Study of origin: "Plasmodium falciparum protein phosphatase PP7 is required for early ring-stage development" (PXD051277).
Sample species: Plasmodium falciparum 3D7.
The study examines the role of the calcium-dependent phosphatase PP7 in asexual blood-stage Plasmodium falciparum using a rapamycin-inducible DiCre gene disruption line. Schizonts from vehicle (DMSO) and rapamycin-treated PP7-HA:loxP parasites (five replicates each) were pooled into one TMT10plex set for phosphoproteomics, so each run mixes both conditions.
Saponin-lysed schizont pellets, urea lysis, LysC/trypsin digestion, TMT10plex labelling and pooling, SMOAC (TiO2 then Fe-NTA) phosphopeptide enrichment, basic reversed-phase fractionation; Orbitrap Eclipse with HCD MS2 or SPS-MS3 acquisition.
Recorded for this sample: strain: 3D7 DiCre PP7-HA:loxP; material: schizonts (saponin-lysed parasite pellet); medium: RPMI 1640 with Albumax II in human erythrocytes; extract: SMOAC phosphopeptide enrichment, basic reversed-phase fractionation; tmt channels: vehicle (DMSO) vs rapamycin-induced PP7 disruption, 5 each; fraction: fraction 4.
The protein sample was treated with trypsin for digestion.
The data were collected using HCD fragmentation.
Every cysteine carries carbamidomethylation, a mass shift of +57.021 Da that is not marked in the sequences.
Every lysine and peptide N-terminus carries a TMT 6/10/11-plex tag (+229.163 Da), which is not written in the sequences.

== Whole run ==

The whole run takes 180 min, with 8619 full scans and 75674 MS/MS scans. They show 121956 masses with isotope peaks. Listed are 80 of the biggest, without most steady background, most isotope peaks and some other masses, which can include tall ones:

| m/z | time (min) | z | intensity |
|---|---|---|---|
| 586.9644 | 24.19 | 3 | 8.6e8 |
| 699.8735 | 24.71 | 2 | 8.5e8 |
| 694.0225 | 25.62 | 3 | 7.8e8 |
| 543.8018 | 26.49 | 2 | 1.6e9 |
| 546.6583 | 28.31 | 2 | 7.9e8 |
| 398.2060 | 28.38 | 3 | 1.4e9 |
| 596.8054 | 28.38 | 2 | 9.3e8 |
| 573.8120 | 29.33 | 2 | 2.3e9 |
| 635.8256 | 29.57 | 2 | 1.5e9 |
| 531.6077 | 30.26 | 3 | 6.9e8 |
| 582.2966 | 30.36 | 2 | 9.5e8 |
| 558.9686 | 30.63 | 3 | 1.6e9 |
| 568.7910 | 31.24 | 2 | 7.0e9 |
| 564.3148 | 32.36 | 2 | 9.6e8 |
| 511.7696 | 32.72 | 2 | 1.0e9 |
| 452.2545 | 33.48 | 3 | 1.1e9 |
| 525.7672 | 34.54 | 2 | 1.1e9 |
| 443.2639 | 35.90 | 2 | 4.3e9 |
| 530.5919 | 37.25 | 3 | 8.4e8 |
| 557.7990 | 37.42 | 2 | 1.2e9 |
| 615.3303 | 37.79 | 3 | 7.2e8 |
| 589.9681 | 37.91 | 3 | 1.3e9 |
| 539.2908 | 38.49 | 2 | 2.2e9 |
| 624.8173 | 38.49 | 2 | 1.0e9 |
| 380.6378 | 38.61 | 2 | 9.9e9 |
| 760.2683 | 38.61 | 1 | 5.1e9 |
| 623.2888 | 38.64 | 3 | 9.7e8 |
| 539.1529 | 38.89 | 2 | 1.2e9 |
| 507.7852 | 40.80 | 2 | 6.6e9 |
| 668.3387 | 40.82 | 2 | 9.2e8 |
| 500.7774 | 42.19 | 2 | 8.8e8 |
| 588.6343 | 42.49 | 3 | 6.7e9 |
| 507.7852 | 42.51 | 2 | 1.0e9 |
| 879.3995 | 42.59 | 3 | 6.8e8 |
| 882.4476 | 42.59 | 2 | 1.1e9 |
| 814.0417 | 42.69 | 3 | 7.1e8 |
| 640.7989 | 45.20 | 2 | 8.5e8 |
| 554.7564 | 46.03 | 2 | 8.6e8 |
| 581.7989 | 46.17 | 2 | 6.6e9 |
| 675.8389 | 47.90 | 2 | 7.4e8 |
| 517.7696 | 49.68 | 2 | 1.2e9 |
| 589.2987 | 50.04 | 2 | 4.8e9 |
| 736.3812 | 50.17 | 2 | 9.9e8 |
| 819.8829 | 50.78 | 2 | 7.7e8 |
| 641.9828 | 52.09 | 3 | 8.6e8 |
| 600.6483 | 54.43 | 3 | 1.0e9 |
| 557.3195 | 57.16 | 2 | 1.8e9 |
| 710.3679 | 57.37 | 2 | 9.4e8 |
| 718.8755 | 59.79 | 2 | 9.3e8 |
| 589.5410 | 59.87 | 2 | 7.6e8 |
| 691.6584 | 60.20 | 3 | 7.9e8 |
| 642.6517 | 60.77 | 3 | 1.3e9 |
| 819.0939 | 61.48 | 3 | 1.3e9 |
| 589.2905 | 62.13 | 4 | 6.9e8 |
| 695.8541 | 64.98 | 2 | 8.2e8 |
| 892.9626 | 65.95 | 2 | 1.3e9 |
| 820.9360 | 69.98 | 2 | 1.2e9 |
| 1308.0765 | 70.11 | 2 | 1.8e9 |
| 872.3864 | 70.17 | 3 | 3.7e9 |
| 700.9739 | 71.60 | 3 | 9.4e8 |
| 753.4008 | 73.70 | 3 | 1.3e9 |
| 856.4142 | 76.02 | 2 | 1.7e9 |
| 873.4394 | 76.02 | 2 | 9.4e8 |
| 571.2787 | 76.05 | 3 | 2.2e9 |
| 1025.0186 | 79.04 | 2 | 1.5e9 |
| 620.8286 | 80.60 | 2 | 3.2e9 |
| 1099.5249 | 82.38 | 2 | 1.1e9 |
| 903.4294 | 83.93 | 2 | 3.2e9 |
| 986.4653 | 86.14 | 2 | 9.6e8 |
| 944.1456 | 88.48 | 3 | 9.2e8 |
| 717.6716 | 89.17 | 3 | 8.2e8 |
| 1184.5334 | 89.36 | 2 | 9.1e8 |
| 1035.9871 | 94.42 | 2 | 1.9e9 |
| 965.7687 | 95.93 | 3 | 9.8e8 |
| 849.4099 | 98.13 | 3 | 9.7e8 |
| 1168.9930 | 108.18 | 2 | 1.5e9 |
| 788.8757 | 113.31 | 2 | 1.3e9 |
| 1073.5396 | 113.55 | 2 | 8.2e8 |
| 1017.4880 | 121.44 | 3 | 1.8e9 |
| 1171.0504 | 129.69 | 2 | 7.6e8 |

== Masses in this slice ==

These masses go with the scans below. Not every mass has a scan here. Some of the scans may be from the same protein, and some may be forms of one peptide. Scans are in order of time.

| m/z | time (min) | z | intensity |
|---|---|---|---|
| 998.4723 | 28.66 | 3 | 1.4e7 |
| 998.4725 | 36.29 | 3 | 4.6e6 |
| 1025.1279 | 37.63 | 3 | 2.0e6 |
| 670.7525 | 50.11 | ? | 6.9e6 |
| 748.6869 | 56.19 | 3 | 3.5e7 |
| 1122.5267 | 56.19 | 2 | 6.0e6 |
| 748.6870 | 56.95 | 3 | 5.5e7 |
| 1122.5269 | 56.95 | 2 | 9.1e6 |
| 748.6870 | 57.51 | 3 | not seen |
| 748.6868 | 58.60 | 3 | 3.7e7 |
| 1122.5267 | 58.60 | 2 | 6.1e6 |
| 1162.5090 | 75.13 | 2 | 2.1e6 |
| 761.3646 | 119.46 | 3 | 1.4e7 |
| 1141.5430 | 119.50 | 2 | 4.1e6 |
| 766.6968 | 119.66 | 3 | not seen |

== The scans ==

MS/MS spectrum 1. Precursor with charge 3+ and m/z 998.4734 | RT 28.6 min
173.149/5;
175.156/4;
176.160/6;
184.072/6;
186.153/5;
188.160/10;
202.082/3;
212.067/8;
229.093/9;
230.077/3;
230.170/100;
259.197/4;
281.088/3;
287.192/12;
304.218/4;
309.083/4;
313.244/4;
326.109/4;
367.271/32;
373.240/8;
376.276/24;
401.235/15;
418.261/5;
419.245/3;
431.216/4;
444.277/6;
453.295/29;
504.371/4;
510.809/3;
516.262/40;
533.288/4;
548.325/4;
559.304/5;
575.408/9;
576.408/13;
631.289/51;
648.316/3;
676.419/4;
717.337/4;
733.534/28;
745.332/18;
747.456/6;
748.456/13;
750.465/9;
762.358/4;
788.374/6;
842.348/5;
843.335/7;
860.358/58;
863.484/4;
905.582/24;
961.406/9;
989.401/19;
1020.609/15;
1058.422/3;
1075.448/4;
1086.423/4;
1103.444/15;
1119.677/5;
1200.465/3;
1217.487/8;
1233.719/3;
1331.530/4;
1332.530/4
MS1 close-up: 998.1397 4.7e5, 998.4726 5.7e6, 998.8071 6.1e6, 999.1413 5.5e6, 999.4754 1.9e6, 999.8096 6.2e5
Peak annotations: 376.276 [y1 +K]; 733.534 [y2 +K]; 367.271 [y2++]; 905.582 [y4 +GD]; 453.295 [y4++]; 1020.609 [y5 +D]; 510.809 [y5++]; 1119.677 [y6 +V]; 1233.719 [y7 +N]; 287.192 [b1 +G]; 401.235 [b2 +N]; 516.262 [b3 +D]; 631.289 [b4 +D]; 745.332 [b5 +N]; 860.358 [b6 +D]; 989.401 [b7 +E]; 1103.444 [b8 +N]; 1217.487 [b9 +N]; 1331.530 [b10 +N]; 842.348 [b6-H2O]; 843.335 [b6-NH3]; 1086.423 [b8-NH3]; 1200.465 [b9-NH3]; 259.197 [a1]; 373.240 [a2]; 717.337 [a5]; 961.406 [a7]; 1075.448 [a8]; 184.072 [internal NS-H2O]; 202.082 [internal NS]; 229.093 [internal NN]; 230.077 [internal ND]; 230.170 [cleaved tag]; 1332.530 [b10 isotope]
Peptide: GNDDNDENNNNSNNNVDGDKK (confidence 0.99)
Protein: SNF2 helicase, putative (PF3D7_0624600, C6KT82)

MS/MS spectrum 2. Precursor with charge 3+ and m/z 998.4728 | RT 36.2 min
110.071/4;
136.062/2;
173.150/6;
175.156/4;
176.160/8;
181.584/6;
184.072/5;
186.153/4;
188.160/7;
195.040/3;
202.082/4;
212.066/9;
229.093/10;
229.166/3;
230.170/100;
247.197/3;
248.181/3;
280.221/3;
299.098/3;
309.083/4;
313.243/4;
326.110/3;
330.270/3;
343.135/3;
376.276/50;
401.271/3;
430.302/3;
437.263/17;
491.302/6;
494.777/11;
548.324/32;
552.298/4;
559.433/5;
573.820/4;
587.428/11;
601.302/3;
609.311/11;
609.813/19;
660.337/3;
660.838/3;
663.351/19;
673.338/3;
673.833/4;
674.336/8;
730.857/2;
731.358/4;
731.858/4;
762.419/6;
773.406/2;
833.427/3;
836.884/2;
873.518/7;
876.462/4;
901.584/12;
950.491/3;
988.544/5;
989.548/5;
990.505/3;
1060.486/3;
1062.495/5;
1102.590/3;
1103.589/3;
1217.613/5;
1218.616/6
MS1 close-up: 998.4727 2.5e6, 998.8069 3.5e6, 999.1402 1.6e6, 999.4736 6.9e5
Peak annotations: 376.276 [y1 +K]; 491.302 [y2 +D]; 548.324 [y3 +G]; 663.351 [y4 +D]; 762.419 [y5 +V]; 876.462 [y6 +N]; 990.505 [y7 +N]; 587.428 [b1 +K]; 873.518 [b4 +GND]; 437.263 [b4++]; 988.544 [b5 +D]; 494.777 [b5++]; 1102.590 [b6 +N]; 1217.613 [b7 +D]; 609.311 [b7++]; 673.833 [b8++ +E]; 730.857 [b9++ +N]; 559.433 [a1]; 343.135 [internal NNN]; 230.170 [cleaved tag]; 731.358 [b9++ isotope]; 731.858 [b9++ 2nd isotope]; 989.548 [b5 isotope]; 1103.589 [b6 isotope]; 1218.616 [b7 isotope]
Peptide: KGNDDNDENNNNSNNNVDGDK (confidence 0.99)
Protein: SNF2 helicase, putative (PF3D7_0624600, C6KT82)

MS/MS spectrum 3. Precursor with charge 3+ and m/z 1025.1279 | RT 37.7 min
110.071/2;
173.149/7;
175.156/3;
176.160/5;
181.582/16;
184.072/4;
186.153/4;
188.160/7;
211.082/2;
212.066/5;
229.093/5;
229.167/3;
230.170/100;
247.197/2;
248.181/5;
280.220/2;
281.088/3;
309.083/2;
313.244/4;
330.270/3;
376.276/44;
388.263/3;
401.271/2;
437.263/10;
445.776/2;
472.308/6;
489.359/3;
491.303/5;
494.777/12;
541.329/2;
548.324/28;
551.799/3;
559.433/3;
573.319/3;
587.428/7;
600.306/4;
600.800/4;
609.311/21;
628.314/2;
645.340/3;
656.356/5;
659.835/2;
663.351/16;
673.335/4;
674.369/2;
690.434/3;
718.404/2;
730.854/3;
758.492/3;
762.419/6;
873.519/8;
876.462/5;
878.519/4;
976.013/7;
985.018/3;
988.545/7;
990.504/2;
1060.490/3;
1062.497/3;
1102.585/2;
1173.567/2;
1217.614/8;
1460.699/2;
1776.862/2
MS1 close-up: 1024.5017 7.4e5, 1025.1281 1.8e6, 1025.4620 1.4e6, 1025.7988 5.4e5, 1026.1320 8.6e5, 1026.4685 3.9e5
Against scan 2, this peptide measures about 79.97 Da heavier. The peaks in common include that scan's b9++, y1, y2, y3, y4, y5, y6 and y7.
Peak annotations: 376.276 [y1 +K]; 491.303 [y2 +D]; 548.324 [y3 +G]; 663.351 [y4 +D]; 762.419 [y5 +V]; 876.462 [y6 +N]; 990.504 [y7 +N]; 587.428 [b1 +K]; 758.492 [b3 +GN]; 873.519 [b4 +D]; 437.263 [b4++]; 988.545 [b5 +D]; 494.777 [b5++]; 1102.585 [b6 +N]; 551.799 [b6++]; 1217.614 [b7 +D]; 609.311 [b7++]; 1460.699 [b9 +EN]; 730.854 [b9++]; 645.340 [y4-H2O]; 1173.567 [y9-H3PO4]; 600.306 [b7-H2O++]; 600.800 [b7-NH3++]; 559.433 [a1]; 229.093 [internal NN]; 230.170 [cleaved tag]
Peptide: KGNDDNDENNNNS[+79.9663]NNNVDGDK (confidence 0.99)
Protein: SNF2 helicase, putative (PF3D7_0624600, C6KT82)

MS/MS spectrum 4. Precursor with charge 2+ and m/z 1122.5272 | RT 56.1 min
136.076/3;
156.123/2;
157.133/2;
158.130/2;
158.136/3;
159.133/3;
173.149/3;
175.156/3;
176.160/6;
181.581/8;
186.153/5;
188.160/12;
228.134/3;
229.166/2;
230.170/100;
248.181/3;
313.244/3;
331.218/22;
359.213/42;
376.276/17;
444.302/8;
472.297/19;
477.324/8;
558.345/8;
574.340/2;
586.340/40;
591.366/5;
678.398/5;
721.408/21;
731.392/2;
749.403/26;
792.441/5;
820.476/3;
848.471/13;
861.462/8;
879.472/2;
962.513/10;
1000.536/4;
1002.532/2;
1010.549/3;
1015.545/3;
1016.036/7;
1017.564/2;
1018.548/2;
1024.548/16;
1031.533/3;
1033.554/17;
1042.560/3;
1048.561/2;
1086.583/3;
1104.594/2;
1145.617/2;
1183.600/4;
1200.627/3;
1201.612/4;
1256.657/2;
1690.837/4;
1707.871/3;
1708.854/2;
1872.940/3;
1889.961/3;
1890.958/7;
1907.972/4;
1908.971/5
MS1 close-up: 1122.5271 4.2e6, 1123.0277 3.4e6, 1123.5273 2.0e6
Peak annotations: 376.276 [y1 +K]; 477.324 [y2 +T]; 591.366 [y3 +N]; 678.398 [y4 +S]; 792.441 [y5 +N]; 359.213 [b1 +E]; 472.297 [b2 +L]; 586.340 [b3 +N]; 749.403 [b4 +Y]; 848.471 [b5 +V]; 962.513 [b6 +N]; 574.340 [y3-NH3]; 861.462 [y6-H3PO4]; 1017.564 [y7-H3PO4]; 731.392 [b4-H2O]; 1031.533 [b7-H3PO4]; 331.218 [a1]; 444.302 [a2]; 558.345 [a3]; 721.408 [a4]; 820.476 [a5]; 228.134 [internal LN]; 136.076 [immonium Y]; 230.170 [cleaved tag]
Peptide: ELNYVNS[+79.9663]RS[+79.9663]NSNTK (confidence 0.99)
Protein: SNF2 helicase, putative (PF3D7_0624600, C6KT82)

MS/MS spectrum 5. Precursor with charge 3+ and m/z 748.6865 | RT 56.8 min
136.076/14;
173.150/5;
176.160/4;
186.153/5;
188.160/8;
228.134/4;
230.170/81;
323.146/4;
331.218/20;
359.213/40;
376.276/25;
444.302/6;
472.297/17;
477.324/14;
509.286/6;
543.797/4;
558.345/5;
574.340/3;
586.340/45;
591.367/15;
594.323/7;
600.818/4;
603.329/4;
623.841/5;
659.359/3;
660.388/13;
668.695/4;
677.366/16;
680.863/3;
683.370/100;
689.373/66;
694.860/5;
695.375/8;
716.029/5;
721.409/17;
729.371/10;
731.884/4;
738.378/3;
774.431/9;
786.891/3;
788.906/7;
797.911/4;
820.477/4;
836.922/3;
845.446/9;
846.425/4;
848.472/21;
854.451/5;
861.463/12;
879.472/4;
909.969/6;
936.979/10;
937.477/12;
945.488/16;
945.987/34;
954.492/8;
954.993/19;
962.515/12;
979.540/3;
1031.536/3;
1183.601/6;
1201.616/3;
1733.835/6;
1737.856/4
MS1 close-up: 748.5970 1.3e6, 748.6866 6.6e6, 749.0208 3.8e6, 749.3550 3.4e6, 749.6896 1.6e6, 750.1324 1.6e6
Same neutral mass as scan 4, at another charge. A modification may sit on another residue here, which would move the fragments between the two sites. Shared peaks include that scan's b1, b2, b3, b5, b6, y1, y2 and y3.
Peak annotations: 376.276 [y1 +K]; 477.324 [y2 +T]; 591.367 [y3 +N]; 359.213 [b1 +E]; 472.297 [b2 +L]; 586.340 [b3 +N]; 848.472 [b5 +YV]; 962.515 [b6 +N]; 574.340 [y3-NH3]; 660.388 [y4-H3PO4]; 774.431 [y5-H3PO4]; 861.463 [y6-H3PO4]; 509.286 [y7-H3PO4++]; 945.488 [b6-NH3]; 1031.536 [b7-H3PO4]; 594.323 [b8-H3PO4++]; 694.860 [b10-H3PO4++]; 331.218 [a1]; 444.302 [a2]; 558.345 [a3]; 820.477 [a5]; 716.029 [precursor-H3PO4+++]; 136.076 [immonium Y]; 230.170 [cleaved tag]
Peptide: ELNYVNS[+79.9663]RSNS[+79.9663]NTK (confidence 0.95)
Protein: SNF2 helicase, putative (PF3D7_0624600, C6KT82)

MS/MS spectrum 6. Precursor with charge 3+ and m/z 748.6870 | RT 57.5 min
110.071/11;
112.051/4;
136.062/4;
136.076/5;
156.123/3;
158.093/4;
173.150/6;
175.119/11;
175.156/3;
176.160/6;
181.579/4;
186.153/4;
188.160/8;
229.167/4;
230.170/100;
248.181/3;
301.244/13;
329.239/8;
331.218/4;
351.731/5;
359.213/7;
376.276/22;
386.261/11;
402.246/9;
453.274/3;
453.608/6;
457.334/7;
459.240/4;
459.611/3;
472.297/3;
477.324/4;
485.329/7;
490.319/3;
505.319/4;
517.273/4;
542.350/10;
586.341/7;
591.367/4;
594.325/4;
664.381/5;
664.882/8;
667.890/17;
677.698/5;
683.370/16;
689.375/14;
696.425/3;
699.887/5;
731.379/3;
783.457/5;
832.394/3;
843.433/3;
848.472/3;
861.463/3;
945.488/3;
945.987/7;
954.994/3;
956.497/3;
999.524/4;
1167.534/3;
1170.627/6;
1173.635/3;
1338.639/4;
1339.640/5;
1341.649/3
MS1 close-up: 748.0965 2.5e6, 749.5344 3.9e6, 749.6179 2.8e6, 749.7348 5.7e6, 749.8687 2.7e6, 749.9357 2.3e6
The same neutral mass as scan 4, at another charge. A modification may sit on another residue here, which would move the fragments between the two sites. The peaks in common include scan 4's b1, b2, b3, b5, y1, y2 and y3.
Peak annotations: 376.276 [y1 +K]; 477.324 [y2 +T]; 591.367 [y3 +N]; 359.213 [b1 +E]; 472.297 [b2 +L]; 586.341 [b3 +N]; 848.472 [b5 +YV]; 861.463 [y6-H3PO4]; 945.488 [b6-NH3]; 594.325 [b8-H3PO4++]; 331.218 [a1]; 136.076 [immonium Y]; 230.170 [cleaved tag]
Peptide: ELNYVNS[+79.9663]RSNS[+79.9663]NTK (confidence 0.55); else ELNYVNS[+79.9663]RS[+79.9663]NSNTK (confidence 0.35)
The peaks do not settle the modification site.
Protein: SNF2 helicase, putative (PF3D7_0624600, C6KT82)

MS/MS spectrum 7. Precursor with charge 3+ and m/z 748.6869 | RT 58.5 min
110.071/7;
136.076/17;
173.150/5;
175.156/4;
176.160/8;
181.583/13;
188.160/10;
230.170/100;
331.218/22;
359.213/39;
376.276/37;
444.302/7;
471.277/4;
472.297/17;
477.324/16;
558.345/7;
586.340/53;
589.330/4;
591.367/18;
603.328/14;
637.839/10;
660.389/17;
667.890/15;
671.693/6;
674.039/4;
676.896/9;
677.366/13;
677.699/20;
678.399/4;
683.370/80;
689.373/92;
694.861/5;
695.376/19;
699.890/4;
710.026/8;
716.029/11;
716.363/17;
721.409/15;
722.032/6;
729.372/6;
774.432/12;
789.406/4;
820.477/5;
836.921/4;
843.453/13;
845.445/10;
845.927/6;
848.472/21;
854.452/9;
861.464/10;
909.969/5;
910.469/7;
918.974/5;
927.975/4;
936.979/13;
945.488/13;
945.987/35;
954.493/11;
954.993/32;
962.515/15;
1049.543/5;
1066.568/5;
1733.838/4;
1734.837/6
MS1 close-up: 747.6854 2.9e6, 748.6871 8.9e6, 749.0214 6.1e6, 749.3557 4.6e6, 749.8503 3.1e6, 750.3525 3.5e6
The same neutral mass as scan 4, in a different charge state, but 2 min later. A modification may sit on another residue here, which would move the fragments between the two sites. The peaks in common include scan 4's b1, b2, b3, b5, b6, y1, y2 and y3.
Peak annotations: 376.276 [y1 +K]; 477.324 [y2 +T]; 591.367 [y3 +N]; 359.213 [b1 +E]; 472.297 [b2 +L]; 586.340 [b3 +N]; 848.472 [b5 +YV]; 962.515 [b6 +N]; 1049.543 [b7 +S]; 603.328 [b8++ +R]; 660.389 [y4-H3PO4]; 774.432 [y5-H3PO4]; 945.488 [b6-NH3]; 637.839 [b9-H3PO4++]; 694.861 [b10-H3PO4++]; 331.218 [a1]; 444.302 [a2]; 558.345 [a3]; 820.477 [a5]; 716.029 [precursor-H3PO4+++]; 136.076 [immonium Y]; 230.170 [cleaved tag]; 716.363 [precursor-H3PO4+++ isotope]
Peptide: ELNYVNSRS[+79.9663]NS[+79.9663]NTK (confidence 0.90); else ELNYVNS[+79.9663]RSNS[+79.9663]NTK (confidence 0.05)
The peaks do not settle the modification site.
Protein: SNF2 helicase, putative (PF3D7_0624600, C6KT82)

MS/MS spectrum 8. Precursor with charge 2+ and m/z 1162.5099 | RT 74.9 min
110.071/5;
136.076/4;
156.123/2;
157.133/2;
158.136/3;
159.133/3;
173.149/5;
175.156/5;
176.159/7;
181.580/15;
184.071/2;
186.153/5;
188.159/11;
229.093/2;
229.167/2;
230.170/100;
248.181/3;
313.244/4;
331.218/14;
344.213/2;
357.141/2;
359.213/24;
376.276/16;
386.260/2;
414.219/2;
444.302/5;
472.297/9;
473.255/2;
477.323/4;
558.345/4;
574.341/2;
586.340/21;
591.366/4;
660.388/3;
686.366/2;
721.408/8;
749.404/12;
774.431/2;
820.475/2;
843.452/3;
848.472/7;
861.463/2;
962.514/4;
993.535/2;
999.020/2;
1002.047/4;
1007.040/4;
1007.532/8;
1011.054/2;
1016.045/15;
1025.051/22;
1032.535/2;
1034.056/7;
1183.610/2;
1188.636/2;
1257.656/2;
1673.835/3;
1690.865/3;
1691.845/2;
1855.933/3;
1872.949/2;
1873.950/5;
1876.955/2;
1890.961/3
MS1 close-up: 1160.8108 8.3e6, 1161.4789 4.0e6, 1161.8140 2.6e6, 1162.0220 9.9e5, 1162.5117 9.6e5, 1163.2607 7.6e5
Against scan 4, this peptide measures about 79.97 Da heavier. Shared peaks include scan 4's b2, b3, b4, b5, b6, y1, y2 and y3.
Peak annotations: 376.276 [y1 +K]; 477.323 [y2 +T]; 591.366 [y3 +N]; 359.213 [b1 +E]; 472.297 [b2 +L]; 586.340 [b3 +N]; 749.404 [b4 +Y]; 848.472 [b5 +V]; 962.514 [b6 +N]; 574.341 [y3-NH3]; 660.388 [y4-H3PO4]; 774.431 [y5-H3PO4]; 331.218 [a1]; 444.302 [a2]; 558.345 [a3]; 721.408 [a4]; 820.475 [a5]; 136.076 [immonium Y]; 230.170 [cleaved tag]
Peptide: ELNYVNS[+79.9663]RS[+79.9663]NS[+79.9663]NTK (confidence 0.95)
Protein: SNF2 helicase, putative (PF3D7_0624600, C6KT82)

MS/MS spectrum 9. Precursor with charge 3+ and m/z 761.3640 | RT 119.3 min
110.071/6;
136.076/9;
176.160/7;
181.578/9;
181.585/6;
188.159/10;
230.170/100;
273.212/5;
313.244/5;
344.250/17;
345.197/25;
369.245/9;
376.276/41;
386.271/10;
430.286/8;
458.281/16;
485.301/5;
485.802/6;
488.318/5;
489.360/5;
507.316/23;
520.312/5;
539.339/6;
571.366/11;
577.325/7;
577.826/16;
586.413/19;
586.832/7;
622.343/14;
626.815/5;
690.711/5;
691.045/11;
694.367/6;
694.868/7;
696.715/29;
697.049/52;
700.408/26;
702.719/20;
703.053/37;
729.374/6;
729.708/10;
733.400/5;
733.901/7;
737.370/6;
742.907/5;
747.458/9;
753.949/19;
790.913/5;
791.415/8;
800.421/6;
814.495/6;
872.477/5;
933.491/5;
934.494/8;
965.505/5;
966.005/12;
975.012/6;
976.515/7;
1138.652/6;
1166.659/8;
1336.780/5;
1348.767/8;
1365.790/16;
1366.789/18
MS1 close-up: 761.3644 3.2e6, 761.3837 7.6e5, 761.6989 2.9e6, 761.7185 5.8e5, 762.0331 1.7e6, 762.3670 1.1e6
Peak annotations: 376.276 [y1 +K]; 507.316 [y2 +M]; 622.343 [y3 +D]; 737.370 [y4 +D]; 345.197 [b1 +D]; 458.281 [b2 +I]; 571.366 [b3 +I]; 700.408 [b4 +E]; 485.301 [b6++ +IR]; 933.491 [y6-H3PO4]; 577.325 [b8-H3PO4++]; 430.286 [a2]; 230.170 [cleaved tag]; 485.802 [b6++ isotope]
Peptide: DIIEIRS[+79.9663]DLT[+79.9663]DDMK (confidence 0.99)
Protein: SNF2 helicase, putative (PF3D7_0624600, C6KT82)

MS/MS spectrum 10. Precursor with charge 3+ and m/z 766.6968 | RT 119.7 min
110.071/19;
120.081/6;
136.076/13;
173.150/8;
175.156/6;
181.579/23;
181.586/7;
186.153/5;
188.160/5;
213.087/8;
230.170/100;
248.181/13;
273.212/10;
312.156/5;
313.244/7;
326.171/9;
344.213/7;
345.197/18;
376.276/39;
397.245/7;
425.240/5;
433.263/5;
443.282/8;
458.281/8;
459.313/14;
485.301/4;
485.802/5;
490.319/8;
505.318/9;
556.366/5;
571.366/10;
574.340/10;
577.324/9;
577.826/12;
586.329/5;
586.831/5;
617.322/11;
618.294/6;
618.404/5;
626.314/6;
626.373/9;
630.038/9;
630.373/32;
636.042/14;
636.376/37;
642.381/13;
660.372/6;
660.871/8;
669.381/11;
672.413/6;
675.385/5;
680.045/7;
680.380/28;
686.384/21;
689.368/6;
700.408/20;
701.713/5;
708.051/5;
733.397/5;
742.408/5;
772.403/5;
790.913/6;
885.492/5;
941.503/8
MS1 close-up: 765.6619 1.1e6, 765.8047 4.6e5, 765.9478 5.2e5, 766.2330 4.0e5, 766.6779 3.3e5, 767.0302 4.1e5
Against scan 9, the neutral mass is about 16.00 Da heavier. The peaks in common include that scan's b1, b2, b3, b4, b6++ and y1.
Peak annotations: 376.276 [y1 +K]; 345.197 [b1 +D]; 458.281 [b2 +I]; 571.366 [b3 +I]; 700.408 [b4 +E]; 485.301 [b6++ +IR]; 626.314 [b8++ +S[+79.9663]D]; 459.313 [y2-CH4SO]; 574.340 [y3-CH4SO]; 689.368 [y4-CH4SO]; 577.324 [b8-H3PO4++]; 672.413 [a4]; 230.170 [cleaved tag]; 485.802 [b6++ isotope]; 577.826 [b8-H3PO4++ isotope]
Peptide: DIIEIRS[+79.9663]DLT[+79.9663]DDM[+15.9949]K (confidence 0.99)
Protein: SNF2 helicase, putative (PF3D7_0624600, C6KT82)

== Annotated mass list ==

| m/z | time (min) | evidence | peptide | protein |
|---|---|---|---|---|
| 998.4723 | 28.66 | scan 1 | GNDDNDENNNNSNNNVDGDKK | SNF2 helicase, putative (C6KT82) |
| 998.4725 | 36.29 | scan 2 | KGNDDNDENNNNSNNNVDGDK | SNF2 helicase, putative (C6KT82) |
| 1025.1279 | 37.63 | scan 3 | KGNDDNDENNNNS[+79.9663]NNNVDGDK | SNF2 helicase, putative (C6KT82) |
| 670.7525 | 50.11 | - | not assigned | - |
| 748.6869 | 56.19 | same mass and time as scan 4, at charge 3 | ELNYVNS[+79.9663]RS[+79.9663]NSNTK | SNF2 helicase, putative (C6KT82) |
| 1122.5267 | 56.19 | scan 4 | ELNYVNS[+79.9663]RS[+79.9663]NSNTK | SNF2 helicase, putative (C6KT82) |
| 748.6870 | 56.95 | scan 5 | ELNYVNS[+79.9663]RSNS[+79.9663]NTK | SNF2 helicase, putative (C6KT82) |
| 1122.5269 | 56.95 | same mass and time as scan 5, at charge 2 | ELNYVNS[+79.9663]RSNS[+79.9663]NTK | SNF2 helicase, putative (C6KT82) |
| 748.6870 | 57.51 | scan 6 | ELNYVNS[+79.9663]RSNS[+79.9663]NTK (site uncertain) | SNF2 helicase, putative (C6KT82) |
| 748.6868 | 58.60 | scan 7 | ELNYVNSRS[+79.9663]NS[+79.9663]NTK (site uncertain) | SNF2 helicase, putative (C6KT82) |
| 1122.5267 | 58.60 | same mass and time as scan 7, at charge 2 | ELNYVNSRS[+79.9663]NS[+79.9663]NTK (site uncertain) | SNF2 helicase, putative (C6KT82) |
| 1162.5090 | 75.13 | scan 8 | ELNYVNS[+79.9663]RS[+79.9663]NS[+79.9663]NTK | SNF2 helicase, putative (C6KT82) |
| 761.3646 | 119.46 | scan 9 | DIIEIRS[+79.9663]DLT[+79.9663]DDMK | SNF2 helicase, putative (C6KT82) |
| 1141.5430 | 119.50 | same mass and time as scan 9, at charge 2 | DIIEIRS[+79.9663]DLT[+79.9663]DDMK | SNF2 helicase, putative (C6KT82) |
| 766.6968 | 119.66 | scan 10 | DIIEIRS[+79.9663]DLT[+79.9663]DDM[+15.9949]K | SNF2 helicase, putative (C6KT82) |

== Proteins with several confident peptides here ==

- Scans 1, 2, 3, 4, 5, 6, 7, 8, 9 and 10: 4 peptides of SNF2 helicase, putative (PF3D7_0624600, C6KT82). These scans cover residues 2109-2122, 2151-2172 and 2372-2385 of its 2719 residues.